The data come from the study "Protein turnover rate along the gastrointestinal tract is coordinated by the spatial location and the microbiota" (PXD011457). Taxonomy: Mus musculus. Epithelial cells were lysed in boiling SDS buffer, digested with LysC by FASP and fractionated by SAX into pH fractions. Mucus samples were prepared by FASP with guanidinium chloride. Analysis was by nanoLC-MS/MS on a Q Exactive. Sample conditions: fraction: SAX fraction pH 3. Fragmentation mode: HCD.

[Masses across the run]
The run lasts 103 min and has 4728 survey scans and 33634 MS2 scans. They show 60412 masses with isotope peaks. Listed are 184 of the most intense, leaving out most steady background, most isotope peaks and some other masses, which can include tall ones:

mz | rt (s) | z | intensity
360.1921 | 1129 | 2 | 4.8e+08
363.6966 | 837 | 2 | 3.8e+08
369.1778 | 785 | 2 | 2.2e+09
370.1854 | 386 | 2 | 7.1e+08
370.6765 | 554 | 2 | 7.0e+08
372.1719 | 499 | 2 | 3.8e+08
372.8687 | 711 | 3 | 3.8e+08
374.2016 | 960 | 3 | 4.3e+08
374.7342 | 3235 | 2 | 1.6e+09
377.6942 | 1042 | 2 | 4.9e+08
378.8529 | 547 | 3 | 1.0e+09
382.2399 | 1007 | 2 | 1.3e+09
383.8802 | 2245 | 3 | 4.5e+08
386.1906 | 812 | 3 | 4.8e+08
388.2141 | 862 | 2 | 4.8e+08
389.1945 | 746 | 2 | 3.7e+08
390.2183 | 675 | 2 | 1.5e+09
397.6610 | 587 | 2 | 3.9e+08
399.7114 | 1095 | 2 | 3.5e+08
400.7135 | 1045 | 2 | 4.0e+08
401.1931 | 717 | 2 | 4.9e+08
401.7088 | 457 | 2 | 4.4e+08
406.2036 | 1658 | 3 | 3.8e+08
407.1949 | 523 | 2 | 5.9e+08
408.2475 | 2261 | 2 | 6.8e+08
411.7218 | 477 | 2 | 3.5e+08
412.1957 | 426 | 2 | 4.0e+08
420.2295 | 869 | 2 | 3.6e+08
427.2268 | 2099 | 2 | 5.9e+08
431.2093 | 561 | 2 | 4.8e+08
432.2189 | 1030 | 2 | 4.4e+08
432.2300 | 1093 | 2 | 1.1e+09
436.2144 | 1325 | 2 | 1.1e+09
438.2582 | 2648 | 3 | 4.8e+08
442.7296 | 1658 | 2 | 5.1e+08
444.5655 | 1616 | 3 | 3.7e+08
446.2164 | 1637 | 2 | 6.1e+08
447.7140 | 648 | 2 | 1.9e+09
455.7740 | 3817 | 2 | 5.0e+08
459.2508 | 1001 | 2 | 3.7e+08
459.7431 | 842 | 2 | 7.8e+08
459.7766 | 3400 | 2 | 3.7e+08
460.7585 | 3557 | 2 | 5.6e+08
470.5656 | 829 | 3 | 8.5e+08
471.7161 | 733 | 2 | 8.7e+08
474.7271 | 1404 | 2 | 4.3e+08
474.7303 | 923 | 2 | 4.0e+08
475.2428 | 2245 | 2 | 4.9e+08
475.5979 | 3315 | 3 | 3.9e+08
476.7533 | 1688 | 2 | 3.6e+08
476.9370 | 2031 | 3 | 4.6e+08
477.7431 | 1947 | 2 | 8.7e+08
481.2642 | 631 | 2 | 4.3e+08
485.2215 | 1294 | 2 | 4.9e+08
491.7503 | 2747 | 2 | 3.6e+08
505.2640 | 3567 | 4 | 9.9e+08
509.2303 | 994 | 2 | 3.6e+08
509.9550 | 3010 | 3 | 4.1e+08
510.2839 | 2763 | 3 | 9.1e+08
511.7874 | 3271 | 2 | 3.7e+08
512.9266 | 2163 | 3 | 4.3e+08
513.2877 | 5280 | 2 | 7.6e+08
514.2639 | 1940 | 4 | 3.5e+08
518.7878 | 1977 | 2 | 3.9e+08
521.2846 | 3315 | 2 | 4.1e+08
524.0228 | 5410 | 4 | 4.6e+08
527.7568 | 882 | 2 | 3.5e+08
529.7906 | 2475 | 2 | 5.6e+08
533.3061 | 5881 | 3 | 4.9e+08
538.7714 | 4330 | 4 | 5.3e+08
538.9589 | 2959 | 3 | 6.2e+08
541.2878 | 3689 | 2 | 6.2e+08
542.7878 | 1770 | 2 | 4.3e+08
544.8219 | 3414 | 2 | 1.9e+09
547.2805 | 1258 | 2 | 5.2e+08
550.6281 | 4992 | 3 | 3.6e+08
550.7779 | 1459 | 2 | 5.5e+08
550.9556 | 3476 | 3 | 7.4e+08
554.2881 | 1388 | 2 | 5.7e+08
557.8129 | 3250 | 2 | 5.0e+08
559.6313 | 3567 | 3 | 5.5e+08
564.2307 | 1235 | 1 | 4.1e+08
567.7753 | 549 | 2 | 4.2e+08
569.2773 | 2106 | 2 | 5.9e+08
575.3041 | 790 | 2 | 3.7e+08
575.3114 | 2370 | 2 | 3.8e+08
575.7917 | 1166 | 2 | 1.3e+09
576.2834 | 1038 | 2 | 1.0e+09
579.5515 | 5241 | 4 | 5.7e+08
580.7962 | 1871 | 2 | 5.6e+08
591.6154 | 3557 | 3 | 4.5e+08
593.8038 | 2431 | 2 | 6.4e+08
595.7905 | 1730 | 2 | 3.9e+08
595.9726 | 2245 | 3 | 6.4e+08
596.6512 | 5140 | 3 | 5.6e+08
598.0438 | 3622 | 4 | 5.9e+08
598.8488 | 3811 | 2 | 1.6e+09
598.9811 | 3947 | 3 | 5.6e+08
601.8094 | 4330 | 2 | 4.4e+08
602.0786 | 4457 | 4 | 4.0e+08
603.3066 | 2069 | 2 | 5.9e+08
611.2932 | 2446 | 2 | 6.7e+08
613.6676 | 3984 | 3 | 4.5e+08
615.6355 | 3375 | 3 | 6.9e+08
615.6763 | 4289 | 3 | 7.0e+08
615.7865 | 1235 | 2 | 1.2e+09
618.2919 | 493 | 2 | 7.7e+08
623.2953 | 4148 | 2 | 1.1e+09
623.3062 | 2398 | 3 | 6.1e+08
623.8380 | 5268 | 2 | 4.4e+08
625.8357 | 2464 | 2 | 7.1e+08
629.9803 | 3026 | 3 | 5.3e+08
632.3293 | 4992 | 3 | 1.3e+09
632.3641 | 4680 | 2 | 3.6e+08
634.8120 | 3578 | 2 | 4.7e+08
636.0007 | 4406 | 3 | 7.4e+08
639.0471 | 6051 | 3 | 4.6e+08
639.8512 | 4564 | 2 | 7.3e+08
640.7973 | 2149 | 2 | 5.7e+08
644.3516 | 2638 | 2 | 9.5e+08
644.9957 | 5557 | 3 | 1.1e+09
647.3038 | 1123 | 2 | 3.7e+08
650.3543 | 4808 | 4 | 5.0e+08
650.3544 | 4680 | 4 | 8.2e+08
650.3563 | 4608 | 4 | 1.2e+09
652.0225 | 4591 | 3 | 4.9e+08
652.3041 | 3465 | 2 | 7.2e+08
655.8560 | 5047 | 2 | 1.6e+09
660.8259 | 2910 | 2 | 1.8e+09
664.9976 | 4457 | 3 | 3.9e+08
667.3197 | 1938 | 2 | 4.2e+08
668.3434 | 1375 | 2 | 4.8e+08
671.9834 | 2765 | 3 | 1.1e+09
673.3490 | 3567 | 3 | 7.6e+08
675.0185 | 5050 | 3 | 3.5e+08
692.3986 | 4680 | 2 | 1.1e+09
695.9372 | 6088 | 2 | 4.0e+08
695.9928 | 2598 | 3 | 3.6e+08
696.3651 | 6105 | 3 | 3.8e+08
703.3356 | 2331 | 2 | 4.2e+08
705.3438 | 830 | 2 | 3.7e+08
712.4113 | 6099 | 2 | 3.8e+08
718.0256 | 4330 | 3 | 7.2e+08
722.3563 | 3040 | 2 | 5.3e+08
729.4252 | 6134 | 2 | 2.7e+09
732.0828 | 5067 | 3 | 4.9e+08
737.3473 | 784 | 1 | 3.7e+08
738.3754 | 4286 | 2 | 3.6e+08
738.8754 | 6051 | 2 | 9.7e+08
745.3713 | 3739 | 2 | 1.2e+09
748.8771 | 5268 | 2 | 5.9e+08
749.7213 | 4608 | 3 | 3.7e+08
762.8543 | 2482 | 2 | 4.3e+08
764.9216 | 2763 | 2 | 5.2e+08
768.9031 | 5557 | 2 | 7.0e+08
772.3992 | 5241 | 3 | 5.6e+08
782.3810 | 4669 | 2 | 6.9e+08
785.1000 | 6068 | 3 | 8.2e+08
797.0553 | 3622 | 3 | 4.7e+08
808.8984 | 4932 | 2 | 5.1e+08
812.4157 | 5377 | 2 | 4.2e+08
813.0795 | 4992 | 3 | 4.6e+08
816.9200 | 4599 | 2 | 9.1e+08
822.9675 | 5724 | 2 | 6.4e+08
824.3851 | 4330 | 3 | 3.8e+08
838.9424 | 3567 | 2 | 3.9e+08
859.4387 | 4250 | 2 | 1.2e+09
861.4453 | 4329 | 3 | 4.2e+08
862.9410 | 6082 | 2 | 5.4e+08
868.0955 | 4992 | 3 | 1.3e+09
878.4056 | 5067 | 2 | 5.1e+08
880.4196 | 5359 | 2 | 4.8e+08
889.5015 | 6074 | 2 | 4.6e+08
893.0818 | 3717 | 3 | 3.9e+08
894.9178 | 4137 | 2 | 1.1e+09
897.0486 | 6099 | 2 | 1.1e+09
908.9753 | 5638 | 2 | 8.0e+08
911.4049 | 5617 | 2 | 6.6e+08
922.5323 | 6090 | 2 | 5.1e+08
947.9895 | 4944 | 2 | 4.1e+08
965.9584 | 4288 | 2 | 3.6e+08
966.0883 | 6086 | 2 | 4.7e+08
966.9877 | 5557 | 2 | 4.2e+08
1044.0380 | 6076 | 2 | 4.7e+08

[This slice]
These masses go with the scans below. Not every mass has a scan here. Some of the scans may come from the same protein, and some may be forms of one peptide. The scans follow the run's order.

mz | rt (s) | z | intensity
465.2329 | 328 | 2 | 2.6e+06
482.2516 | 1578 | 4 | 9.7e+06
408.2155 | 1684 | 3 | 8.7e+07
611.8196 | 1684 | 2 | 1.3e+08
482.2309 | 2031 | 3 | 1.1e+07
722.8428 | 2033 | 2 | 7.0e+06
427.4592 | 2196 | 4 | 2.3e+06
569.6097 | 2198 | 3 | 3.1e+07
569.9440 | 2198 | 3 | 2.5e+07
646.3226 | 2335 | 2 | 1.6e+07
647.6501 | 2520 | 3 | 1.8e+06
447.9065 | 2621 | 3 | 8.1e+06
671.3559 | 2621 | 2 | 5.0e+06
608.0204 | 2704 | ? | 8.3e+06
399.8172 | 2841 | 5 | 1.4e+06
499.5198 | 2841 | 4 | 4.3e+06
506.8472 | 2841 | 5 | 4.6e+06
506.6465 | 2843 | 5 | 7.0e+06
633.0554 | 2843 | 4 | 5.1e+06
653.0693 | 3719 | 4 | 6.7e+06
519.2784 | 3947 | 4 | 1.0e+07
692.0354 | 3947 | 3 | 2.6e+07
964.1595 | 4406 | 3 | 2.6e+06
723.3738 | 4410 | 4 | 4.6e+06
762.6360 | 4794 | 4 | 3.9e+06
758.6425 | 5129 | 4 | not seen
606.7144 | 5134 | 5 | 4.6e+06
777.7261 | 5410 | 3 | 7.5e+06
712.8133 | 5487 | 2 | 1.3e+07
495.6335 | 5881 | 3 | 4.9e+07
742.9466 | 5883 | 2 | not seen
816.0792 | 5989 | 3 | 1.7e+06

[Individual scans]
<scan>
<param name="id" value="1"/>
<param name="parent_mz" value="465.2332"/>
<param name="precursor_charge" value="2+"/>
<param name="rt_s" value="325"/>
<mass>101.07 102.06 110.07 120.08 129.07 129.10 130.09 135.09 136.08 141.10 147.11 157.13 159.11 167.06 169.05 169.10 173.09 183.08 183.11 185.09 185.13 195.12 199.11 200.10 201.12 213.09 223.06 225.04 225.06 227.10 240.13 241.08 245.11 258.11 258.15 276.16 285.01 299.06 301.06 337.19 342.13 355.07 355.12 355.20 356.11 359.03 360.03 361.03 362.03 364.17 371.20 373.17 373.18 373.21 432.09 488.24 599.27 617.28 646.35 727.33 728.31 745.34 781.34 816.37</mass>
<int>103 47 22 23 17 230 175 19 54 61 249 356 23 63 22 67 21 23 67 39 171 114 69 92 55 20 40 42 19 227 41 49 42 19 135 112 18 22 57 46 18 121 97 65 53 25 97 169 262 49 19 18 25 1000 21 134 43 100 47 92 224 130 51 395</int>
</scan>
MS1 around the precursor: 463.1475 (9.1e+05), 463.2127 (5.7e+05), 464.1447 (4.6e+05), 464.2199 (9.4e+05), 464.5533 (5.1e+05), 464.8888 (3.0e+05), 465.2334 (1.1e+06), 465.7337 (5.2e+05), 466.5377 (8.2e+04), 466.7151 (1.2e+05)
Interpretation: IAQEDPEK
Est. probability: 0.99
From: Zinc finger ZZ-type and EF-hand domain-containing protein 1 (Zzef1, Q5SSH7)
Annotated peaks: 147.11 y1 | 276.16 y2 | 373.21 y3 | 488.24 y4 | 617.28 y5 | 745.34 y6 | 373.17 y6(2+) | 816.37 y7 | 185.13 b2 | 129.10 y1-H2O | 130.09 y1-NH3 | 258.15 y2-H2O | 355.20 y3-H2O | 599.27 y5-H2O | 727.33 y6-H2O | 728.31 y6-NH3 | 364.17 y6-H2O(2+) | 157.13 a2 | 185.09 int DP-CO | 199.11 int PE-CO | 200.10 int AQ | 213.09 int DP | 227.10 int PE | 258.11 int QE | 342.13 int EDP | 101.07 imm Q | 102.06 imm E

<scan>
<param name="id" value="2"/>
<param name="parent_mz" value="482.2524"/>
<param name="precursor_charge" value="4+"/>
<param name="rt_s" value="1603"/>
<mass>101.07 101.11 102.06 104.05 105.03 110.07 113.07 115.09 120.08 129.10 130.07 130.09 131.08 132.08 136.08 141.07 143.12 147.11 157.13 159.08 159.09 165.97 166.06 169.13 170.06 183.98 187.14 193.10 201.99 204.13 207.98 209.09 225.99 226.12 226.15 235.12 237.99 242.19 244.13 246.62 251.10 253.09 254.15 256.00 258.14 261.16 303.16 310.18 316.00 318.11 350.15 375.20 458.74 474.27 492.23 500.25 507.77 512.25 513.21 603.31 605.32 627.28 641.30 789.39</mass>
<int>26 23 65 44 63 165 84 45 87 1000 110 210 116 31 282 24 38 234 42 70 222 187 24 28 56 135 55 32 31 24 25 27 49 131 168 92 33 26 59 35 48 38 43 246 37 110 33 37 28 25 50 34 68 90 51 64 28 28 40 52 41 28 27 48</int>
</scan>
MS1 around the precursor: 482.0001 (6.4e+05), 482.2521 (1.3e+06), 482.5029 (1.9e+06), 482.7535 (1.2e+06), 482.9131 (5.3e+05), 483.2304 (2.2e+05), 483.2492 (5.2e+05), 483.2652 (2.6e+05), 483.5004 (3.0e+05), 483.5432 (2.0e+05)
Interpretation: GTLKPHDYPKWEGGVNK
Est. probability: 0.99
From: Phytanoyl-CoA dioxygenase, peroxisomal (Phyh, O35386)
Annotated peaks: 147.11 y1 | 261.16 y2 | 131.08 y2(2+) | 474.27 y5 | 603.31 y6 | 789.39 y7 | 507.77 y9(2+) | 159.08 b2 | 375.20 b7(2+) | 129.10 y1-H2O | 130.09 y1-NH3 | 244.13 y2-NH3 | 141.07 b2-H2O | 254.15 b3-H2O | 350.15 int PHD | 513.21 int PHDY | 101.11 imm K | 102.06 imm E | 110.07 imm H | 136.08 imm Y | 159.09 imm W

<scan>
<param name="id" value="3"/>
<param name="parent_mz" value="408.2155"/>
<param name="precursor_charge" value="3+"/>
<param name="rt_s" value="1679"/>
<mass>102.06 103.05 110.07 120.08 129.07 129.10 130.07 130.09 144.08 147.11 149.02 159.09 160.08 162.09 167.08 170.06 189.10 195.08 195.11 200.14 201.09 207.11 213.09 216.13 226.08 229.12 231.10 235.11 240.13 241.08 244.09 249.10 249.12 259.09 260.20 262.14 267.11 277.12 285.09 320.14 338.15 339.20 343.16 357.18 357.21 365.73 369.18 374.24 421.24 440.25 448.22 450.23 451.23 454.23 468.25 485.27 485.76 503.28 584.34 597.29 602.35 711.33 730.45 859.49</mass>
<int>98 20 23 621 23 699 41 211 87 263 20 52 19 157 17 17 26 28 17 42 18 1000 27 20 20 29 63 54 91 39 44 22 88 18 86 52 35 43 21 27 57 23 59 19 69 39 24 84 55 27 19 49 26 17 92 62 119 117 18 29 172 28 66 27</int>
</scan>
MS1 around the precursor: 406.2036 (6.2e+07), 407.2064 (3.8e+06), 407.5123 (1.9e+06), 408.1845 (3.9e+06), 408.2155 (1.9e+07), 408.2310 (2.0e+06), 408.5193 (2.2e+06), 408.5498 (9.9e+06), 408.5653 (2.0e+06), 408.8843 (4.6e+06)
Interpretation: SFEEKVENLK
Est. probability: 0.99
From: Tumor protein D52 (Tpd52, Q62393)
Annotated peaks: 147.11 y1 | 260.20 y2 | 374.24 y3 | 503.28 y4 | 602.35 y5 | 730.45 y6 | 365.73 y6(2+) | 859.49 y7 | 235.11 b2 | 129.10 y1-H2O | 130.09 y1-NH3 | 357.21 y3-NH3 | 485.27 y4-H2O | 584.34 y5-H2O | 421.24 y7-H2O(2+) | 485.76 y8-H2O(2+) | 207.11 a2 | 226.08 int EN-H2O | 229.12 int VE | 231.10 int EE-CO | 241.08 int EE-H2O | 244.09 int EN | 249.12 int FE-CO | 259.09 int EE | 277.12 int FE | 343.16 int VEN | 357.18 int ENL | 102.06 imm E | 120.08 imm F

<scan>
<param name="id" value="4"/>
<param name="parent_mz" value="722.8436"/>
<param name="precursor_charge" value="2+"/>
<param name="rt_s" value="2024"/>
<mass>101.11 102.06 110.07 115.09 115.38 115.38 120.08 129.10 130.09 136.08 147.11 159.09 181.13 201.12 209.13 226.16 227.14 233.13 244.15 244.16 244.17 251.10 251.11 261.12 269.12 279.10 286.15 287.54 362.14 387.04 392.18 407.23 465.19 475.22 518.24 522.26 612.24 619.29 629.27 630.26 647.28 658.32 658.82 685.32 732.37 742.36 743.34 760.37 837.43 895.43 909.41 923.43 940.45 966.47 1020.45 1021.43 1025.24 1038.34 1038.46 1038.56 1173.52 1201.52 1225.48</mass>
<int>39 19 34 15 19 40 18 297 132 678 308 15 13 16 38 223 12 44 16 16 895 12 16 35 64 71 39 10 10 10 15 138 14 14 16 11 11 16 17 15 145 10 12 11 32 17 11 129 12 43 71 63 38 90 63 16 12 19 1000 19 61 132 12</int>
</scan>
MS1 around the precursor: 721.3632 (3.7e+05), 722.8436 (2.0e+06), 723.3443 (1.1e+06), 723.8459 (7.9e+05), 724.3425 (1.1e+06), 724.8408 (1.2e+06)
Interpretation: ERMTELYDYPK
Est. probability: 0.99
From: Prolyl endopeptidase (Prep, Q9QUR6)
Annotated peaks: 147.11 y1 | 244.17 y2 | 407.23 y3 | 522.26 y4 | 685.32 y5 | 658.32 y10(2+) | 286.15 b2 | 518.24 b4 | 647.28 b5 | 760.37 b6 | 923.43 b7 | 1038.46 b8 | 1201.52 b9 | 129.10 y1-H2O | 130.09 y1-NH3 | 226.16 y2-H2O | 227.14 y2-NH3 | 269.12 b2-NH3 | 629.27 b5-H2O | 630.26 b5-NH3 | 742.36 b6-H2O | 743.34 b6-NH3 | 1020.45 b8-H2O | 1021.43 b8-NH3 | 102.06 a1 | 619.29 a5 | 732.37 a6 | 895.43 a7 | 1173.52 a9 | 233.13 int YP-CO | 251.10 int YD-CO | 261.12 int YP | 279.10 int YD | 362.14 int MTE | 392.18 int LYD | 475.22 int MTEL | 101.11 imm K | 136.08 imm Y | 658.82 y10(2+) 13C

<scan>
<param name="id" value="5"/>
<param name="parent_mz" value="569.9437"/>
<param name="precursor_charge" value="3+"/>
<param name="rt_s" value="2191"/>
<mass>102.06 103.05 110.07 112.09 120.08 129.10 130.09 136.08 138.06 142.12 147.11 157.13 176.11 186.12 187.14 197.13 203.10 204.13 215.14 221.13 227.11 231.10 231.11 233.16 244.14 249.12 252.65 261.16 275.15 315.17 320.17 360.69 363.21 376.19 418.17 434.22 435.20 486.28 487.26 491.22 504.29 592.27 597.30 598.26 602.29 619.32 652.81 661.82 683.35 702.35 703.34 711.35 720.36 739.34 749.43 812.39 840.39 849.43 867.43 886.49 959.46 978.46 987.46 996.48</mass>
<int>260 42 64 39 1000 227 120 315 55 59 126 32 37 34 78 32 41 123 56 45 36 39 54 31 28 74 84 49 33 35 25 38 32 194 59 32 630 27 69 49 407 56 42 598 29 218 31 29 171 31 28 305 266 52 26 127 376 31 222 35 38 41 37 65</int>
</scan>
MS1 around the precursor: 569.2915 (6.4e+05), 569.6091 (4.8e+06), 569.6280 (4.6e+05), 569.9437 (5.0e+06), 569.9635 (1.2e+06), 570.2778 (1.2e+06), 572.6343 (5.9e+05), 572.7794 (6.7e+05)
Interpretation: RYDYLEFTDSRGGK with an M+1 precursor
Est. probability: 0.99
From: Zinc finger ZZ-type and EF-hand domain-containing protein 1 (Zzef1, Q5SSH7)
Annotated peaks: 147.11 y1 | 204.13 y2 | 261.16 y3 | 504.29 y5 | 252.65 y5(2+) | 619.32 y6 | 720.36 y7 | 360.69 y7(2+) | 867.43 y8 | 434.22 y8(2+) | 996.48 y9 | 320.17 b2 | 435.20 b3 | 598.26 b4 | 711.35 b5 | 840.39 b6 | 987.46 b7 | 129.10 y1-H2O | 130.09 y1-NH3 | 186.12 y2-H2O | 486.28 y5-H2O | 487.26 y5-NH3 | 602.29 y6-NH3 | 702.35 y7-H2O | 703.34 y7-NH3 | 849.43 y8-H2O | 978.46 y9-H2O | 418.17 b3-NH3 | 683.35 a5 | 812.39 a6 | 959.46 a7 | 221.13 int FT-CO | 231.11 int FT-H2O | 244.14 int SR | 249.12 int FT | 102.06 imm E | 112.09 imm R-NH3 | 120.08 imm F | 136.08 imm Y

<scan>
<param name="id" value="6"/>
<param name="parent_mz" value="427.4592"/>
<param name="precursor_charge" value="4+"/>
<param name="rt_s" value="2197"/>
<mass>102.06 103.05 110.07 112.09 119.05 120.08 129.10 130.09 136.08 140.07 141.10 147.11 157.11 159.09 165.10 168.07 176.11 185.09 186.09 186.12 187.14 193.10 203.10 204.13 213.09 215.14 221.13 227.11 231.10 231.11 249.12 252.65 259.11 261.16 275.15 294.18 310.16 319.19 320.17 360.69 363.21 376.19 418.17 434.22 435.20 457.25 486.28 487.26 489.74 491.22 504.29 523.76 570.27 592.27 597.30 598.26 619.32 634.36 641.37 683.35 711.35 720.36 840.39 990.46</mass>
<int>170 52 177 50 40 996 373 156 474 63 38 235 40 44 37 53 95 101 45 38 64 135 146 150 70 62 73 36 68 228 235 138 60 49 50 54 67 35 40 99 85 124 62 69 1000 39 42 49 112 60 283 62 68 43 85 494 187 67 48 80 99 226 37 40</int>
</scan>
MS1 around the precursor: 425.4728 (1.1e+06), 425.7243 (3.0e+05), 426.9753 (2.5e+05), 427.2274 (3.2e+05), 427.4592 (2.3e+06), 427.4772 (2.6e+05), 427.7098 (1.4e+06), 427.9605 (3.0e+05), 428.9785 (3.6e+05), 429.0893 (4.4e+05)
Interpretation: RYDYLEFTDSRGGK
Est. probability: 0.99
From: Zinc finger ZZ-type and EF-hand domain-containing protein 1 (Zzef1, Q5SSH7)
Annotated peaks: 147.11 y1 | 204.13 y2 | 261.16 y3 | 504.29 y5 | 252.65 y5(2+) | 619.32 y6 | 310.16 y6(2+) | 720.36 y7 | 360.69 y7(2+) | 434.22 y8(2+) | 320.17 b2 | 435.20 b3 | 598.26 b4 | 711.35 b5 | 840.39 b6 | 129.10 y1-H2O | 130.09 y1-NH3 | 186.12 y2-H2O | 486.28 y5-H2O | 487.26 y5-NH3 | 489.74 y9-H2O(2+) | 418.17 b3-NH3 | 570.27 a4 | 683.35 a5 | 221.13 int FT-CO | 231.11 int FT-H2O | 249.12 int FT | 102.06 imm E | 112.09 imm R-NH3 | 120.08 imm F | 136.08 imm Y

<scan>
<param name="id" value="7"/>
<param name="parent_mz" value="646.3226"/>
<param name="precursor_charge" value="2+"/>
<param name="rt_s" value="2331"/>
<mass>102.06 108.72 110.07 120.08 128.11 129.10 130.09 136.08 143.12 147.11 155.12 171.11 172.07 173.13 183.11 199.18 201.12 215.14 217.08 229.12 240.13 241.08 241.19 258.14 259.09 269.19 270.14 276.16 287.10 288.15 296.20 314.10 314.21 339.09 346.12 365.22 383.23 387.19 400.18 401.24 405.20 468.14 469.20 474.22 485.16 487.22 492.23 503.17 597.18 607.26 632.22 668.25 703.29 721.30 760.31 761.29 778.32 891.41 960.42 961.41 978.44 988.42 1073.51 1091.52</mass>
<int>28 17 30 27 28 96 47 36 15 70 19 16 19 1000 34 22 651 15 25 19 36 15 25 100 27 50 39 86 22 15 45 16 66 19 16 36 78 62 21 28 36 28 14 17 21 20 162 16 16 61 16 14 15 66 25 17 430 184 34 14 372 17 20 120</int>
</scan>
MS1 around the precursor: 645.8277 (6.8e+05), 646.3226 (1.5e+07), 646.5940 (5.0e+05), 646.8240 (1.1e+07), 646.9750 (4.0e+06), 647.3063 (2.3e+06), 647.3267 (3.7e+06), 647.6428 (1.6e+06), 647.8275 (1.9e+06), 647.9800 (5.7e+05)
Interpretation: SLLSLGNDSEEK
Est. probability: 0.99
From: Zinc finger ZZ-type and EF-hand domain-containing protein 1 (Zzef1, Q5SSH7)
Annotated peaks: 147.11 y1 | 276.16 y2 | 405.20 y3 | 492.23 y4 | 607.26 y5 | 721.30 y6 | 778.32 y7 | 891.41 y8 | 978.44 y9 | 1091.52 y10 | 201.12 b2 | 314.21 b3 | 401.24 b4 | 129.10 y1-H2O | 130.09 y1-NH3 | 258.14 y2-H2O | 387.19 y3-H2O | 474.22 y4-H2O | 703.29 y6-H2O | 760.31 y7-H2O | 761.29 y7-NH3 | 960.42 y9-H2O | 961.41 y9-NH3 | 1073.51 y10-H2O | 183.11 b2-H2O | 296.20 b3-H2O | 383.23 b4-H2O | 173.13 a2 | 143.12 int LG-CO | 171.11 int LG | 172.07 int GN | 217.08 int SE | 241.08 int EE-H2O | 259.09 int EE | 287.10 int GND | 346.12 int SEE | 400.18 int LGND | 102.06 imm E

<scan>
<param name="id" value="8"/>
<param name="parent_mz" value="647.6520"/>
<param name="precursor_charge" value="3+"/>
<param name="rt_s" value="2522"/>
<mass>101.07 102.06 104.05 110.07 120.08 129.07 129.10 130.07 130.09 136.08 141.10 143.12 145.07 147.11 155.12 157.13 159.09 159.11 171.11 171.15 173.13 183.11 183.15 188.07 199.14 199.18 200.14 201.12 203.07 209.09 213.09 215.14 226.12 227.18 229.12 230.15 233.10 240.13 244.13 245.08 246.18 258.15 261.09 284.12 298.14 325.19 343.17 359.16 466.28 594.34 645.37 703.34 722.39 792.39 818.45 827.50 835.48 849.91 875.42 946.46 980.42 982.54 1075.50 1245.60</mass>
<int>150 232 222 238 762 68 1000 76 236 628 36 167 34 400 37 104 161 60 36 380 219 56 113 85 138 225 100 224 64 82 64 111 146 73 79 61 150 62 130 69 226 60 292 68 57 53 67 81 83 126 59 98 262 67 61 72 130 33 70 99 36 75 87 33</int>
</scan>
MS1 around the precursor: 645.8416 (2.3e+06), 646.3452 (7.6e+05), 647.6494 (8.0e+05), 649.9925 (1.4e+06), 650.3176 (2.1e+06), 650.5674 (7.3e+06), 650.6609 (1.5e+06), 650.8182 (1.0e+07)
Interpretation: DKNLDDEEFLQQYRK
Est. probability: 0.99
From: Phosducin-like protein (Pdcl, Q9DBX2)
Annotated peaks: 147.11 y1 | 466.28 y3 | 594.34 y4 | 722.39 y5 | 835.48 y6 | 982.54 y7 | 792.39 y12(2+) | 244.13 b2 | 129.10 y1-H2O | 130.09 y1-NH3 | 818.45 y6-NH3 | 226.12 b2-H2O | 101.07 imm Q | 102.06 imm E | 120.08 imm F | 136.08 imm Y

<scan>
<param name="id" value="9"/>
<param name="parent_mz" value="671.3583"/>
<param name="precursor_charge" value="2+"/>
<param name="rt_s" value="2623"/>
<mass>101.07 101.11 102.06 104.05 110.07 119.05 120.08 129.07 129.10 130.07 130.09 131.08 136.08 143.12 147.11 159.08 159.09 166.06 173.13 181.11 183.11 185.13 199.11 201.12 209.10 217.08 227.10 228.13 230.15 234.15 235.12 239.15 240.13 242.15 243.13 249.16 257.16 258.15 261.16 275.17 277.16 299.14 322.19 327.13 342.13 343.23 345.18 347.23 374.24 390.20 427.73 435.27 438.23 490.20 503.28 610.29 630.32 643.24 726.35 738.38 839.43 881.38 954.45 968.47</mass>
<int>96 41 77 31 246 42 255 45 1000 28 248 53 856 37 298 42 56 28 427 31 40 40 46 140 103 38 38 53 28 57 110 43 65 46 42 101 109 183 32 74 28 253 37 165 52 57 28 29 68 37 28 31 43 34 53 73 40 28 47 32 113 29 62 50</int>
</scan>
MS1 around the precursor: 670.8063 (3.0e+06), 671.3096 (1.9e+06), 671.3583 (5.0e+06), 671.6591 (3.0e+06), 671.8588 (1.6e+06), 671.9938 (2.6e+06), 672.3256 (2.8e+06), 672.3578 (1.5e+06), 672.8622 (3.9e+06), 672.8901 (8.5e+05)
Interpretation: KTDSFFLEVQK
Est. probability: 0.99
From: Zinc finger ZZ-type and EF-hand domain-containing protein 1 (Zzef1, Q5SSH7)
Annotated peaks: 147.11 y1 | 275.17 y2 | 374.24 y3 | 503.28 y4 | 230.15 b2 | 345.18 b3 | 726.35 b6 | 839.43 b7 | 968.47 b8 | 129.10 y1-H2O | 130.09 y1-NH3 | 257.16 y2-H2O | 258.15 y2-NH3 | 101.11 a1 | 390.20 int FLE | 101.07 imm Q | 102.06 imm E | 120.08 imm F

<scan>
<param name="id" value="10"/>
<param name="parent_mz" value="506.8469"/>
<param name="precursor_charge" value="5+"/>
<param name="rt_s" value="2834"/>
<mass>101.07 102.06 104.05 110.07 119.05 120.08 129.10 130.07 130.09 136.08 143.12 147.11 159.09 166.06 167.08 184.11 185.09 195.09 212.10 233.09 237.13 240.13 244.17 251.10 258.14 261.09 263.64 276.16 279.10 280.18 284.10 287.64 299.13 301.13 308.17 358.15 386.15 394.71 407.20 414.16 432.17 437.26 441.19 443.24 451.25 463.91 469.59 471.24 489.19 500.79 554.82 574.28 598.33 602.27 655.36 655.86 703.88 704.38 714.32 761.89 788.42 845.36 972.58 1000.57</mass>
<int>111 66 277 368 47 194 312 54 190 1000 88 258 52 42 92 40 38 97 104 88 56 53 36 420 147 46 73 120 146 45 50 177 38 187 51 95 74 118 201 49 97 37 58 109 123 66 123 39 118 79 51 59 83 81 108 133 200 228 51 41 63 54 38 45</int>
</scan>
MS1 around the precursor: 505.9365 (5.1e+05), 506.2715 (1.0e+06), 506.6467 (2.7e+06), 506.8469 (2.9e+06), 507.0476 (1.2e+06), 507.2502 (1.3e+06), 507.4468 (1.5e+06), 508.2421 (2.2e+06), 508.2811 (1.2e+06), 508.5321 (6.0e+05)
Interpretation: MYHGIQDYDPNSPRVHLVMEK with an M+1 precursor
Est. probability: 0.99
From: Phytanoyl-CoA dioxygenase, peroxisomal (Phyh, O35386)
Annotated peaks: 147.11 y1 | 276.16 y2 | 407.20 y3 | 554.82 y9(2+) | 598.33 y10(2+) | 655.36 y11(2+) | 703.88 y12(2+) | 469.59 y12(3+) | 432.17 b3 | 489.19 b4 | 602.27 b5 | 845.36 b7 | 129.10 y1-H2O | 130.09 y1-NH3 | 258.14 y2-H2O | 414.16 b3-H2O | 574.28 a5 | 167.08 int SP-H2O | 184.11 int PN-CO | 185.09 int SP | 195.09 int HG | 212.10 int PN | 237.13 int VH | 251.10 int DY-CO | 261.09 int ME | 279.10 int DY | 299.13 int PNS | 301.13 int YH | 308.17 int HGI | 358.15 int YHG | 471.24 int YHGI | 101.07 imm Q | 102.06 imm E | 104.05 imm M | 110.07 imm H | 136.08 imm Y | 655.86 y11(2+) 13C | 704.38 y12(2+) 13C

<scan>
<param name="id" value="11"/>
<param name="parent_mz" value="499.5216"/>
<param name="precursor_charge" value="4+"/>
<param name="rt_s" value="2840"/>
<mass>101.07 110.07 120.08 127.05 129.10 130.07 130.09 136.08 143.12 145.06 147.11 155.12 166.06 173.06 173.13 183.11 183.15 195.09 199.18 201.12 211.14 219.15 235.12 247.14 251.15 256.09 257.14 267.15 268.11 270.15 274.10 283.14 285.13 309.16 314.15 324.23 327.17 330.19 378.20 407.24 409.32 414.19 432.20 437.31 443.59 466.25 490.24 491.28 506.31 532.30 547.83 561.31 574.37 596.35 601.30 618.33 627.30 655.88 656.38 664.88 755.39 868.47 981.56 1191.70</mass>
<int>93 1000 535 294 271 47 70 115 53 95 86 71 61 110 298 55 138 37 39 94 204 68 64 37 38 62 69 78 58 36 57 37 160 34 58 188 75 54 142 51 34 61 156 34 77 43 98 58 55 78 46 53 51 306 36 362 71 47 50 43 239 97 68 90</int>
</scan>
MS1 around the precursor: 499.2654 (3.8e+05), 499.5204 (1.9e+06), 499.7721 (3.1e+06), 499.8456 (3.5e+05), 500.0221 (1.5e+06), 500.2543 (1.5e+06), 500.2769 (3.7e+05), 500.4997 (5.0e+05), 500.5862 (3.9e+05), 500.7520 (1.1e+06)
Interpretation: GDTVFFHPLLIHGSGRNK
Est. probability: 0.99
From: Phytanoyl-CoA dioxygenase, peroxisomal (Phyh, O35386)
Annotated peaks: 147.11 y1 | 561.31 y5 | 618.33 y6 | 755.39 y7 | 378.20 y7(2+) | 868.47 y8 | 981.56 y9 | 491.28 y9(2+) | 547.83 y10(2+) | 1191.70 y11 | 596.35 y11(2+) | 664.88 y12(2+) | 443.59 y12(3+) | 173.06 b2 | 274.10 b3 | 129.10 y1-H2O | 130.09 y1-NH3 | 601.30 y6-NH3 | 655.88 y12-H2O(2+) | 256.09 b3-H2O | 145.06 a2 | 173.13 int TV-CO | 183.11 int TV-H2O | 183.15 int PL-CO | 195.09 int HG | 201.12 int TV | 211.14 int PL | 219.15 int VF-CO | 235.12 int HP | 247.14 int VF | 251.15 int IH | 257.14 int FH-CO | 285.13 int FH | 324.23 int PLL | 432.20 int FFH | 437.31 int PLLI | 574.37 int PLLIH | 110.07 imm H | 120.08 imm F | 656.38 y12-H2O(2+) 13C

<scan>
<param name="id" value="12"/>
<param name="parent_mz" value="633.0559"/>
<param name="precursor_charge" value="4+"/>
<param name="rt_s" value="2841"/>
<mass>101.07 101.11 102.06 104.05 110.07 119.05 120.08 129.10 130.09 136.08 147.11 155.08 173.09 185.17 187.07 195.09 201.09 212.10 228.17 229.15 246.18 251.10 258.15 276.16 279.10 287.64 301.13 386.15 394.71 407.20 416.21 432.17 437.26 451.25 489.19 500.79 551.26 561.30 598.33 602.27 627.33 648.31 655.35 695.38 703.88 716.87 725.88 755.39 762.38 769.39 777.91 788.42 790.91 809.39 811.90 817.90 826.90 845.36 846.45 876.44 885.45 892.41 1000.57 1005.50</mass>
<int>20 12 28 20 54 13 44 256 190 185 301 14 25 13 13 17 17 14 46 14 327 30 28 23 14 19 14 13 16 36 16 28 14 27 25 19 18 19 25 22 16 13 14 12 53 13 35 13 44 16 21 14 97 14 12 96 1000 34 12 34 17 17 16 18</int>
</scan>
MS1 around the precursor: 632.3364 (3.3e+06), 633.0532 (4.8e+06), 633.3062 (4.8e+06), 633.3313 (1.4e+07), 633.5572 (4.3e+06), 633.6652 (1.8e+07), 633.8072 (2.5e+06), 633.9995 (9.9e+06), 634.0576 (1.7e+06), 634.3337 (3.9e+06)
Interpretation: MYHGIQDYDPNSPRVHLVMEK
Est. probability: 0.99
From: Phytanoyl-CoA dioxygenase, peroxisomal (Phyh, O35386)
Annotated peaks: 147.11 y1 | 276.16 y2 | 407.20 y3 | 598.33 y10(2+) | 655.35 y11(2+) | 703.88 y12(2+) | 432.17 b3 | 489.19 b4 | 602.27 b5 | 845.36 b7 | 129.10 y1-H2O | 130.09 y1-NH3 | 258.15 y2-H2O | 101.07 imm Q | 101.11 imm K | 102.06 imm E | 104.05 imm M | 110.07 imm H | 136.08 imm Y

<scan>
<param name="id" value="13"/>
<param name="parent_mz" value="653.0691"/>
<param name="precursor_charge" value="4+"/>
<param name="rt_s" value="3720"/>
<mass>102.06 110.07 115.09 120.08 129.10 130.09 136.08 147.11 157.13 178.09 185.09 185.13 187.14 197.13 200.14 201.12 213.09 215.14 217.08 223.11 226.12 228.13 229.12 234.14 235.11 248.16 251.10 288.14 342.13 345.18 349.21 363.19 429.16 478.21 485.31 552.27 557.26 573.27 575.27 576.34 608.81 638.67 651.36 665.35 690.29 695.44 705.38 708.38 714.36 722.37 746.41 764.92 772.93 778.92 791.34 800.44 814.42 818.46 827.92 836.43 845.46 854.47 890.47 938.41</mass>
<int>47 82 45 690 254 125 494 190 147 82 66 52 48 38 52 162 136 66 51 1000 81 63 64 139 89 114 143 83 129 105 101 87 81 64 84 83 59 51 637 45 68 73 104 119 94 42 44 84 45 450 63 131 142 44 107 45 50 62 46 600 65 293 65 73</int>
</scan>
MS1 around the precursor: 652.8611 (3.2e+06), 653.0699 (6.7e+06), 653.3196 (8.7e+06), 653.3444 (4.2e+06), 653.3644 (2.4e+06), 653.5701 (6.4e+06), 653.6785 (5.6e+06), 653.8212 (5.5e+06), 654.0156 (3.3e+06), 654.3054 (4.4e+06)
Interpretation: TNRNSPNYRLINIDFTDPDESK
Est. probability: 0.99
From: Prolyl endopeptidase (Prep, Q9QUR6)
Annotated peaks: 147.11 y1 | 234.14 y2 | 363.19 y3 | 478.21 y4 | 575.27 y5 | 288.14 y5(2+) | 690.29 y6 | 791.34 y7 | 938.41 y8 | 573.27 b5 | 552.27 b9(2+) | 608.81 b10(2+) | 665.35 b11(2+) | 722.37 b12(2+) | 778.92 b13(2+) | 836.43 b14(2+) | 129.10 y1-H2O | 130.09 y1-NH3 | 345.18 y3-H2O | 557.26 y5-H2O | 827.92 b14-NH3(2+) | 185.09 int SP | 200.14 int IN-CO | 201.12 int ID-CO | 213.09 int DP | 217.08 int TD | 228.13 int IN | 229.12 int ID | 342.13 int PDE | 429.16 int TDPD | 102.06 imm E | 120.08 imm F | 136.08 imm Y
Probably mixed in: SYYTVRQLELENLTTK, 3+, precursor 653.34. Ions: 248.16 y2 | 251.10 b2 | 349.21 y3 | 576.34 y5 | 705.38 y6 | 818.46 y7

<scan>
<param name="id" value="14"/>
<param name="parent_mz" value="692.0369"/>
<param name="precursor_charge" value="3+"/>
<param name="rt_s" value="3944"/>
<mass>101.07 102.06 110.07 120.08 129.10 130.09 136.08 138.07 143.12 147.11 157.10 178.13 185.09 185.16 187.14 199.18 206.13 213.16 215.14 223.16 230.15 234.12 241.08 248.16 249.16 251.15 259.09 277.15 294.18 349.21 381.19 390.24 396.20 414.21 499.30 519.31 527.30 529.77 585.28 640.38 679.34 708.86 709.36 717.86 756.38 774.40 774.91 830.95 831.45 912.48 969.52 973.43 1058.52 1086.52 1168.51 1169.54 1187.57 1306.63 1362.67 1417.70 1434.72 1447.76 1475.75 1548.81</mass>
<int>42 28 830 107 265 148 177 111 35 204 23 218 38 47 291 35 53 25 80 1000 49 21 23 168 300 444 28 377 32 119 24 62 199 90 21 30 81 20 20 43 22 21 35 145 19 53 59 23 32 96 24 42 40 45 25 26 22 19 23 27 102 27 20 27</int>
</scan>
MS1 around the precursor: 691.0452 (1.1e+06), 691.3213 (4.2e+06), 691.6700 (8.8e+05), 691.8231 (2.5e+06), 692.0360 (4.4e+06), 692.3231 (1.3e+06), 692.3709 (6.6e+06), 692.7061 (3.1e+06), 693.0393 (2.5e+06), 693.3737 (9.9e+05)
Interpretation: HIYLLPSGRINMC[Carbamidomethyl]GLTTK
Est. probability: 0.99
From: Aspartate aminotransferase, cytoplasmic (Got1, P05201)
Annotated peaks: 147.11 y1 | 248.16 y2 | 349.21 y3 | 519.31 y5 | 679.34 y6 | 1434.72 y13 | 717.86 y13(2+) | 774.40 y14(2+) | 830.95 y15(2+) | 912.48 y16(2+) | 251.15 b2 | 414.21 b3 | 527.30 b4 | 640.38 b5 | 129.10 y1-H2O | 130.09 y1-NH3 | 230.15 y2-H2O | 1417.70 y13-NH3 | 708.86 y13-H2O(2+) | 709.36 y13-NH3(2+) | 396.20 b3-H2O | 223.16 a2 | 499.30 a4 | 157.10 int PS-CO | 185.09 int PS | 187.14 int LT-CO | 215.14 int LT | 249.16 int IY-CO | 277.15 int IY | 390.24 int IYL | 110.07 imm H | 136.08 imm Y | 774.91 y14(2+) 13C | 831.45 y15(2+) 13C

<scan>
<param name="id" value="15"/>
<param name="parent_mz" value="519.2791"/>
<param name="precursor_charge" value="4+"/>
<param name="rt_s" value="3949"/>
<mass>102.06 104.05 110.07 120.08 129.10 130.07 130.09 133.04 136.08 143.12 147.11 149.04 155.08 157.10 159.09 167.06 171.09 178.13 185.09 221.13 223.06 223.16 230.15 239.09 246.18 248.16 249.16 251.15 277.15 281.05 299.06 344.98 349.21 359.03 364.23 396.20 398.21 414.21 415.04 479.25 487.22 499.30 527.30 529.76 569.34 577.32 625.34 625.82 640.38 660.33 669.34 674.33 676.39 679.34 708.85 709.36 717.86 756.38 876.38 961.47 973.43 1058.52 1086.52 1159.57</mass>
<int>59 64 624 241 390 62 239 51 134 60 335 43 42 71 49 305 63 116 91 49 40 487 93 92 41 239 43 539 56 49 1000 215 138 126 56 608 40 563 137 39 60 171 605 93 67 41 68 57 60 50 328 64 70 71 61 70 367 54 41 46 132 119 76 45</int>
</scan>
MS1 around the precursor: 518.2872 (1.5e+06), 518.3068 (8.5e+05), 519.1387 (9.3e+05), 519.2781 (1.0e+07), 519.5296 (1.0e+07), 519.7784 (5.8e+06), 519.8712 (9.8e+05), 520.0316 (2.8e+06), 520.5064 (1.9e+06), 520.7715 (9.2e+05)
Same neutral mass as scan 14, at another charge and at about the same time. Recurring here: that scan's b3, b4, b5, y1, y2, y3, y6 and y13(2+).
Interpretation: HIYLLPSGRINMC[Carbamidomethyl]GLTTK
Est. probability: 0.99
From: Aspartate aminotransferase, cytoplasmic (Got1, P05201)
Annotated peaks: 147.11 y1 | 248.16 y2 | 349.21 y3 | 679.34 y6 | 625.82 y11(2+) | 669.34 y12(2+) | 717.86 y13(2+) | 251.15 b2 | 414.21 b3 | 527.30 b4 | 640.38 b5 | 129.10 y1-H2O | 130.09 y1-NH3 | 230.15 y2-H2O | 660.33 y12-H2O(2+) | 708.85 y13-H2O(2+) | 709.36 y13-NH3(2+) | 396.20 b3-H2O | 223.16 a2 | 499.30 a4 | 157.10 int PS-CO | 185.09 int PS | 249.16 int IY-CO | 277.15 int IY | 398.21 int PSGR | 625.34 int PSGRIN | 104.05 imm M | 110.07 imm H | 133.04 imm C(cam) | 136.08 imm Y

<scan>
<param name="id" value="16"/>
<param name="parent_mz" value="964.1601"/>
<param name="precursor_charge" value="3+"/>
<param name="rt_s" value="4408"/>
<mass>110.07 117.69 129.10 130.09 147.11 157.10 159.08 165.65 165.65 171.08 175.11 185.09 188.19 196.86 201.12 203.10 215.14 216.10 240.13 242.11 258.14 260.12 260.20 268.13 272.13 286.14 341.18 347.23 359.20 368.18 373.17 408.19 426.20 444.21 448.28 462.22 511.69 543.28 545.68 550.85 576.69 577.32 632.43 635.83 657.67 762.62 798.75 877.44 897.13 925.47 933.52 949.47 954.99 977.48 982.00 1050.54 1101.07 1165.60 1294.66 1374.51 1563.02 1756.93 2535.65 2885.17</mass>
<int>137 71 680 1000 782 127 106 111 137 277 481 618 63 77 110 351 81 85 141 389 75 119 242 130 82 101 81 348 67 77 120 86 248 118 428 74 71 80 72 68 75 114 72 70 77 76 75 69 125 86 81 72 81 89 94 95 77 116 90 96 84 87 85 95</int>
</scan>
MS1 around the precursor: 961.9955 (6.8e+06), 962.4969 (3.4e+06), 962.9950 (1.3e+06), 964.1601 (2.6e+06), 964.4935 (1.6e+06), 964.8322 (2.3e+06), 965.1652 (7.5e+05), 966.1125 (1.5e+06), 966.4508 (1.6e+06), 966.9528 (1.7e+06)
Interpretation: TTTSAVMVHC[Carbamidomethyl]LRQKTEDELLETSLK
Est. probability: 0.90
From: Carboxylesterase 1D (Ces1d, Q8VCT4)
Annotated peaks: 147.11 y1 | 260.20 y2 | 347.23 y3 | 448.28 y4 | 577.32 y5 | 982.00 y16(2+) | 1050.54 y17(2+) | 1165.60 y19(2+) | 203.10 b2 | 462.22 b5 | 129.10 y1-H2O | 130.09 y1-NH3 | 185.09 b2-H2O | 286.14 b3-H2O | 373.17 b4-H2O | 444.21 b5-H2O | 543.28 b6-H2O | 175.11 a2 | 159.08 int SA | 201.12 int SL | 240.13 int SAV-H2O | 242.11 int TSA-H2O | 258.14 int SAV | 260.12 int TSA | 368.18 int MVH | 110.07 imm H

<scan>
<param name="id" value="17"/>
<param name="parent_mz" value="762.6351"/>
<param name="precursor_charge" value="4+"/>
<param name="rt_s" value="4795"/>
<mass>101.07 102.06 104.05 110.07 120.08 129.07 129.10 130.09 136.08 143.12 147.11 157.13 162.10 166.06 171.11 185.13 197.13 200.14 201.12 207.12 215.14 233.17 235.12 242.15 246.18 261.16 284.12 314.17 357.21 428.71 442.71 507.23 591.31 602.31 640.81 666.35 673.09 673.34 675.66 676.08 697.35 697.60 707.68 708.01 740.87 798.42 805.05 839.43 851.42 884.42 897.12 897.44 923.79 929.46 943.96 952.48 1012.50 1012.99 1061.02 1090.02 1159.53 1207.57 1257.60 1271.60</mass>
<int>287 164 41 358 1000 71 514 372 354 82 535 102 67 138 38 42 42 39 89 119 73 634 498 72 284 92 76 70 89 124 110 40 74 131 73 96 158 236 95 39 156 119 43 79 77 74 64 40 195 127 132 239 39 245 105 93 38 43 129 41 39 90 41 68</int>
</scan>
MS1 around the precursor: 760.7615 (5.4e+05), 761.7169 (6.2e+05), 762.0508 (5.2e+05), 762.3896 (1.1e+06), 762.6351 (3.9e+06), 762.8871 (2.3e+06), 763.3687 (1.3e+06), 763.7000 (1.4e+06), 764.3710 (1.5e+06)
Interpretation: LFPHC[Carbamidomethyl]GRLYPEGLAQLARADDYEQVK with an M+1 precursor
Est. probability: 0.30
Lower-ranked matches: LFPHC[Carbamidomethyl]GRLYPEGLAQ[Deamidated]LARADDYEQVK 0.30
From: V-type proton ATPase subunit d 1 (Atp6v0d1, P51863), if the peptide is right
Annotated peaks, taking the likeliest candidate: 147.11 y1 | 246.18 y2 | 666.35 y5 | 851.42 y22(3+) | 897.12 y23(3+) | 673.09 y23(4+) | 929.46 y24(3+) | 697.35 y24(4+) | 261.16 b2 | 129.10 y1-H2O | 130.09 y1-NH3 | 357.21 y3-NH3 | 233.17 a2 | 143.12 int GL-CO | 157.13 int LA-CO | 171.11 int GL | 185.13 int LA | 207.12 int PH-CO | 235.12 int PH | 242.15 int QL | 284.12 int PEG | 101.07 imm Q | 102.06 imm E | 110.07 imm H | 120.08 imm F | 136.08 imm Y | 673.34 y23(4+) 13C | 697.60 y24(4+) 13C

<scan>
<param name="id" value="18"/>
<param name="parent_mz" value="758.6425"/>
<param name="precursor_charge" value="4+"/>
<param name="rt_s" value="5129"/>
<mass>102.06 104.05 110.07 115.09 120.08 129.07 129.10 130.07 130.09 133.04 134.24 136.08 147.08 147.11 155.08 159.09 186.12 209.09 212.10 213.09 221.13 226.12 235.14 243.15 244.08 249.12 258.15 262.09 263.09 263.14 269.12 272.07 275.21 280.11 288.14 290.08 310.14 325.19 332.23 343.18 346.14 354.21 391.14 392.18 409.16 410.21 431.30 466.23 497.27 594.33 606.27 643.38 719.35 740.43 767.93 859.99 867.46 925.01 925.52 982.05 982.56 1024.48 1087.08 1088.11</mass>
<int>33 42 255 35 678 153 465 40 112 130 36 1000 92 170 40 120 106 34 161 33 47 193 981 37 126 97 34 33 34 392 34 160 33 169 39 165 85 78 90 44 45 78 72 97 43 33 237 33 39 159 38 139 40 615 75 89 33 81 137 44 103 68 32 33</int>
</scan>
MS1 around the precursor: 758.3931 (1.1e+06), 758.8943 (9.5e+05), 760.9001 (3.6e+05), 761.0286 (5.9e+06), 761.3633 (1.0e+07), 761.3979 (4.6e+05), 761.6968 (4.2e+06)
Interpretation: YVEC[Carbamidomethyl]FTGPNIMALHGMLINKPPDVGKK with an M+2 precursor
Est. probability: 0.85
From: Phytanoyl-CoA dioxygenase, peroxisomal (Phyh, O35386)
Annotated peaks: 147.11 y1 | 275.21 y2 | 332.23 y3 | 431.30 y4 | 643.38 y6 | 740.43 y7 | 982.56 y9 | 925.01 y17(2+) | 263.14 b2 | 392.18 b3 | 1024.48 b18(2+) | 129.10 y1-H2O | 130.09 y1-NH3 | 235.14 a2 | 155.08 int GP | 186.12 int GK | 212.10 int PN | 213.09 int PD | 221.13 int FT-CO | 243.15 int NK | 249.12 int FT | 262.09 int EC[Carbamidomethyl]-CO | 269.12 int GPN | 272.07 int EC[Carbamidomethyl]-H2O | 290.08 int EC[Carbamidomethyl] | 310.14 int PPD | 325.19 int PNI | 391.14 int C[Carbamidomethyl]FT-H2O | 409.16 int C[Carbamidomethyl]FT | 466.23 int PPDVG | 497.27 int PDVGK | 594.33 int PPDVGK | 102.06 imm E | 104.05 imm M | 110.07 imm H | 120.08 imm F | 133.04 imm C(cam) | 136.08 imm Y | 925.52 y17(2+) 13C

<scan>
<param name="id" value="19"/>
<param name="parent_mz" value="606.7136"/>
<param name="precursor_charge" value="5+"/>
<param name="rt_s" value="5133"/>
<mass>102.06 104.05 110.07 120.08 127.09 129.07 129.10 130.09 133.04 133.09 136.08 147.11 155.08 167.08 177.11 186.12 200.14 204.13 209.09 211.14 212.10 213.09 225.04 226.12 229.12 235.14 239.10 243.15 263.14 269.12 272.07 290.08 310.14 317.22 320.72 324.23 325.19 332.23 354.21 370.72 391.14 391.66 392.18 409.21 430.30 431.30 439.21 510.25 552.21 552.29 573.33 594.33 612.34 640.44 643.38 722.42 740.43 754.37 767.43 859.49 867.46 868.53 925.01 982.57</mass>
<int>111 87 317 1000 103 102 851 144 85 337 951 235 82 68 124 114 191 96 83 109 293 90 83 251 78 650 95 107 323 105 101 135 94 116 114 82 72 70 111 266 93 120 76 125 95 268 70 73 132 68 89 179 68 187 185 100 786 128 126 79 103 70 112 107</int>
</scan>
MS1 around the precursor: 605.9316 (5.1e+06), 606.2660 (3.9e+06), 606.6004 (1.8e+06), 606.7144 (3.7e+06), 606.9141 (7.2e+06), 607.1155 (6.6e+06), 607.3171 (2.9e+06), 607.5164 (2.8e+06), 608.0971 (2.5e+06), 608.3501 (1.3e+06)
Interpretation: YVEC[Carbamidomethyl]FTGPNIMALHGMLINKPPDVGKK
Est. probability: 0.99
From: Phytanoyl-CoA dioxygenase, peroxisomal (Phyh, O35386)
Annotated peaks: 147.11 y1 | 332.23 y3 | 431.30 y4 | 643.38 y6 | 740.43 y7 | 370.72 y7(2+) | 868.53 y8 | 982.57 y9 | 767.43 y14(2+) | 859.49 y16(2+) | 573.33 y16(3+) | 925.01 y17(2+) | 263.14 b2 | 392.18 b3 | 552.21 b4 | 129.10 y1-H2O | 130.09 y1-NH3 | 722.42 y7-H2O | 235.14 a2 | 127.09 int GP-CO | 155.08 int GP | 186.12 int GK | 212.10 int PN | 213.09 int PD | 229.12 int VE | 243.15 int NK | 269.12 int GPN | 272.07 int EC[Carbamidomethyl]-H2O | 290.08 int EC[Carbamidomethyl] | 310.14 int PPD | 325.19 int PNI | 409.21 int PPDV | 439.21 int LHGM | 594.33 int PPDVGK | 102.06 imm E | 104.05 imm M | 110.07 imm H | 120.08 imm F | 133.04 imm C(cam) | 136.08 imm Y

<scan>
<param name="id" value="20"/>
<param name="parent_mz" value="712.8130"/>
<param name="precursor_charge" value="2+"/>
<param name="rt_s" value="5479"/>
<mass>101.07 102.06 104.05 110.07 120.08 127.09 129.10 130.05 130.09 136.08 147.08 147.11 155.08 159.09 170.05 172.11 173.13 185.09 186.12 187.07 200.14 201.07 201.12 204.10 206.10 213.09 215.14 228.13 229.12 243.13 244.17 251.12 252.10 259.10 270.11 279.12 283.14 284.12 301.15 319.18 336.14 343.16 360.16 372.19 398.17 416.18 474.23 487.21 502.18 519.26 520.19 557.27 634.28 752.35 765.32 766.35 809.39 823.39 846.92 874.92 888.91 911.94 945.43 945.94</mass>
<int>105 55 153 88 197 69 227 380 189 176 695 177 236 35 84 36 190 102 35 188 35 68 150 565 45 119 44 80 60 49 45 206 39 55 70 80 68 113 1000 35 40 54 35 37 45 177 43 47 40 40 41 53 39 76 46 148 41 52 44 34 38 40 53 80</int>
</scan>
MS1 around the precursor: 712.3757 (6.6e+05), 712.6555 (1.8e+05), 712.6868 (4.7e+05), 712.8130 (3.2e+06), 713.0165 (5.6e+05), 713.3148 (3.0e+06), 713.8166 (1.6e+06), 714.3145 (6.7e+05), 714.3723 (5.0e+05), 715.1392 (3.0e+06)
Interpretation: MFGSNLDLMDPGQ
Est. probability: 0.99
From: cAMP-dependent protein kinase type II-alpha regulatory subunit (Prkar2a, P12367)
Annotated peaks: 147.08 y1 | 204.10 y2 | 301.15 y3 | 416.18 y4 | 279.12 b2 | 336.14 b3 | 765.32 b7 | 130.05 y1-NH3 | 187.07 y2-NH3 | 283.14 y3-H2O | 284.12 y3-NH3 | 398.17 y4-H2O | 520.19 b5-NH3 | 251.12 a2 | 127.09 int PG-CO | 155.08 int PG | 185.09 int DP-CO | 200.14 int NL-CO | 201.12 int LD-CO | 213.09 int DP | 228.13 int NL | 229.12 int LD | 259.10 int GSN | 270.11 int DPG | 343.16 int NLD | 360.16 int DLM | 372.19 int GSNL | 101.07 imm Q | 104.05 imm M | 120.08 imm F

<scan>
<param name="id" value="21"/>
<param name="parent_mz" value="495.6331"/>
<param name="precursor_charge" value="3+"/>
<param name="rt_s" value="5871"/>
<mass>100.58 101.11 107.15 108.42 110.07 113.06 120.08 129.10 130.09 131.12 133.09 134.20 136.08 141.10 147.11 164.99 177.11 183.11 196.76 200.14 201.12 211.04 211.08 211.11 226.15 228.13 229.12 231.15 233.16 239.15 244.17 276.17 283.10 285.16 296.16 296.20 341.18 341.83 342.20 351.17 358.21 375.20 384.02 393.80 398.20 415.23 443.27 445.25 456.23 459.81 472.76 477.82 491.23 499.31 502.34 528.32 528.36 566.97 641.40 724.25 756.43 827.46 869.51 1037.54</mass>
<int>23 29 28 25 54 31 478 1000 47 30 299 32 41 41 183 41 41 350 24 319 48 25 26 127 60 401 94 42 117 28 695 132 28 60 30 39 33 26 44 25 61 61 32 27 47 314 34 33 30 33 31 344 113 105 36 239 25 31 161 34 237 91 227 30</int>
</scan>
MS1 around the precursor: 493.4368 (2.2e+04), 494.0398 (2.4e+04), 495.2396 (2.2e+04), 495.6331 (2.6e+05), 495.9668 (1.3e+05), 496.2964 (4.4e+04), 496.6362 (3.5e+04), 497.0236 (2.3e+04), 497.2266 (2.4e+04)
Interpretation: LNLFKLDLLGNPK
Est. probability: 0.99
From: Carboxylesterase 1D (Ces1d, Q8VCT4)
Annotated peaks: 147.11 y1 | 244.17 y2 | 358.21 y3 | 415.23 y4 | 528.32 y5 | 641.40 y6 | 756.43 y7 | 869.51 y8 | 499.31 y9(2+) | 228.13 b2 | 129.10 y1-H2O | 130.09 y1-NH3 | 226.15 y2-H2O | 341.18 y3-NH3 | 398.20 y4-NH3 | 211.11 b2-NH3 | 827.46 b7-NH3 | 200.14 a2 | 201.12 int LD-CO | 229.12 int LD | 276.17 int FK | 285.16 int LGN | 342.20 int LDL | 375.20 int NLF | 502.34 int LFKL | 101.11 imm K | 120.08 imm F

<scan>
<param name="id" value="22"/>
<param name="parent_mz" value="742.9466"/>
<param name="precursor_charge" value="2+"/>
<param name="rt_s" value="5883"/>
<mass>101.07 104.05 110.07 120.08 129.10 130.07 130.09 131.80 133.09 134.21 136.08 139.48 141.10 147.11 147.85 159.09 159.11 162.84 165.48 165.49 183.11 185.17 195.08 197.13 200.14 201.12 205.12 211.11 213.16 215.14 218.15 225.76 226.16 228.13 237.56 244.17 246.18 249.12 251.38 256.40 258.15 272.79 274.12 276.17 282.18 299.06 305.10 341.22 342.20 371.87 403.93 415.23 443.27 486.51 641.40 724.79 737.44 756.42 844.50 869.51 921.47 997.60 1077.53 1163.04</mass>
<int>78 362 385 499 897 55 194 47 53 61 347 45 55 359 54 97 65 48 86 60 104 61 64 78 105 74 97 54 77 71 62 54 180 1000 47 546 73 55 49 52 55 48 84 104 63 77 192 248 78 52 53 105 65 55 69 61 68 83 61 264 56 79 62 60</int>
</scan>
The same neutral mass as scan 21, at another charge and at about the same time. The peaks in common include that scan's b2, y1, y2, y4, y6, y7 and y8.
Interpretation: LNLFKLDLLGNPK
Est. probability: 0.99
From: Carboxylesterase 1D (Ces1d, Q8VCT4)
Annotated peaks: 147.11 y1 | 244.17 y2 | 415.23 y4 | 641.40 y6 | 756.42 y7 | 869.51 y8 | 997.60 y9 | 228.13 b2 | 341.22 b3 | 844.50 b7 | 129.10 y1-H2O | 130.09 y1-NH3 | 226.16 y2-H2O | 211.11 b2-NH3 | 200.14 a2 | 276.17 int FK | 342.20 int LDL | 120.08 imm F

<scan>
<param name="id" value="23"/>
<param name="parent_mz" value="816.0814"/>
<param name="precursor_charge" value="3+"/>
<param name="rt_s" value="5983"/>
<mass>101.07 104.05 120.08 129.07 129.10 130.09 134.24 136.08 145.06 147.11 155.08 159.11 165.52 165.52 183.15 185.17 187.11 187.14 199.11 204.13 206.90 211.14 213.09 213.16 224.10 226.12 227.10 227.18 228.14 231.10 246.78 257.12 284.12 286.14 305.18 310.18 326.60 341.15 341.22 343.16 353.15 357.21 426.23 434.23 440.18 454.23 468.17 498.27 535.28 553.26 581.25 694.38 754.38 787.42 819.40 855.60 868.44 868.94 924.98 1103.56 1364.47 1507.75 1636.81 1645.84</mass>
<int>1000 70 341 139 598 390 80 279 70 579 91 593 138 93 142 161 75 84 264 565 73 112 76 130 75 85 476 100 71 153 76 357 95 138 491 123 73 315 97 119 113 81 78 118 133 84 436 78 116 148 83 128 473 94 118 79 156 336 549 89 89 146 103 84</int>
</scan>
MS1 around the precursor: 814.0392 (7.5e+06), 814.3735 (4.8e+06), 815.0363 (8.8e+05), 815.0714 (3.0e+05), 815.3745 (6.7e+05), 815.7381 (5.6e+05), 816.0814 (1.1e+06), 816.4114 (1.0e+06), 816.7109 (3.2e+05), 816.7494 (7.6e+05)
Interpretation: SGPENLLVEPWTRDGFLTETGK
Est. probability: 0.90
From: Zinc finger ZZ-type and EF-hand domain-containing protein 1 (Zzef1, Q5SSH7)
Annotated peaks: 147.11 y1 | 204.13 y2 | 305.18 y3 | 434.23 y4 | 535.28 y5 | 1507.75 y13 | 754.38 y13(2+) | 1636.81 y14 | 868.44 y15(2+) | 924.98 y16(2+) | 145.06 b2 | 129.10 y1-H2O | 130.09 y1-NH3 | 187.11 y2-NH3 | 224.10 b3-H2O | 353.15 b4-H2O | 468.17 b5-NH3 | 581.25 b6-NH3 | 284.12 int GPE | 341.15 int PEN | 341.22 int NLL | 454.23 int PENL | 120.08 imm F

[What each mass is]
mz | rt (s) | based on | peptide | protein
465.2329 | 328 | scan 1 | IAQEDPEK | Zzef1
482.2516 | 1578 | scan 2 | GTLKPHDYPKWEGGVNK | Phyh
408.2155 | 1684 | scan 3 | SFEEKVENLK | Tpd52
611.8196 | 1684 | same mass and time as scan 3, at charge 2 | SFEEKVENLK | Tpd52
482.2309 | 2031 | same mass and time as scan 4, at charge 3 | ERMTELYDYPK | Prep
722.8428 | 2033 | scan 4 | ERMTELYDYPK | Prep
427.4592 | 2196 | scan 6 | RYDYLEFTDSRGGK | Zzef1
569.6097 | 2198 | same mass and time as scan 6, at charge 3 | RYDYLEFTDSRGGK | Zzef1
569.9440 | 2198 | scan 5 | RYDYLEFTDSRGGK with an M+1 precursor | Zzef1
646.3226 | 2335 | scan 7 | SLLSLGNDSEEK | Zzef1
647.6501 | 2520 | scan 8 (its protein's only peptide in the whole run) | DKNLDDEEFLQQYRK | Pdcl (rests on one peptide)
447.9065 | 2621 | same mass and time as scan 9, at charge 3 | KTDSFFLEVQK | Zzef1
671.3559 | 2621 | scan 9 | KTDSFFLEVQK | Zzef1
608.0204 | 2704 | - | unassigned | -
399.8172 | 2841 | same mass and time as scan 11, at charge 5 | GDTVFFHPLLIHGSGRNK | Phyh
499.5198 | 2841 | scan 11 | GDTVFFHPLLIHGSGRNK | Phyh
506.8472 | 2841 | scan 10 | MYHGIQDYDPNSPRVHLVMEK with an M+1 precursor | Phyh
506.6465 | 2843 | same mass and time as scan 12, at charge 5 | MYHGIQDYDPNSPRVHLVMEK | Phyh
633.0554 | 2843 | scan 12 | MYHGIQDYDPNSPRVHLVMEK | Phyh
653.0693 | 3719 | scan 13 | TNRNSPNYRLINIDFTDPDESK | Prep
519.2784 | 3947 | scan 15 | HIYLLPSGRINMC[Carbamidomethyl]GLTTK | Got1
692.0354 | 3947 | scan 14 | HIYLLPSGRINMC[Carbamidomethyl]GLTTK | Got1
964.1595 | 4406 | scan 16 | TTTSAVMVHC[Carbamidomethyl]LRQKTEDELLETSLK | Ces1d
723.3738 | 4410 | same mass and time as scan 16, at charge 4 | TTTSAVMVHC[Carbamidomethyl]LRQKTEDELLETSLK | Ces1d
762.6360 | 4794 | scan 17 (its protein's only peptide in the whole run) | LFPHC[Carbamidomethyl]GRLYPEGLAQLARADDYEQVK with an M+1 precursor (only a guess) | Atp6v0d1, if the peptide is right (rests on one peptide)
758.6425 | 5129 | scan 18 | YVEC[Carbamidomethyl]FTGPNIMALHGMLINKPPDVGKK with an M+2 precursor | Phyh
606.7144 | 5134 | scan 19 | YVEC[Carbamidomethyl]FTGPNIMALHGMLINKPPDVGKK | Phyh
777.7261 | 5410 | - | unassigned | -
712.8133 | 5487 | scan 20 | MFGSNLDLMDPGQ | Prkar2a
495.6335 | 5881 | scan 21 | LNLFKLDLLGNPK | Ces1d
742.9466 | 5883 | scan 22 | LNLFKLDLLGNPK | Ces1d
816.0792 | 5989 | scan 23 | SGPENLLVEPWTRDGFLTETGK | Zzef1

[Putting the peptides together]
- Scans 1, 5, 6, 7, 9 and 23: 5 peptides of Zinc finger ZZ-type and EF-hand domain-containing protein 1 (Zzef1, Q5SSH7). These scans cover residues 544-565, 1134-1147, 1392-1403, 1753-1760 and 2454-2464 of its 2924 residues.
- Scans 2, 10, 11, 12, 18 and 19: 4 peptides of Phytanoyl-CoA dioxygenase, peroxisomal (Phyh, O35386). These scans cover residues 142-168 and 215-270 of its 338 residues.
- Scans 4 and 13: 2 peptides of Prolyl endopeptidase (Prep, Q9QUR6). These scans cover residues 65-75 and 304-325 of its 710 residues.
- Scans 16, 21 and 22: 2 peptides of Carboxylesterase 1D (Ces1d, Q8VCT4). These scans cover residues 275-312 of its 565 residues.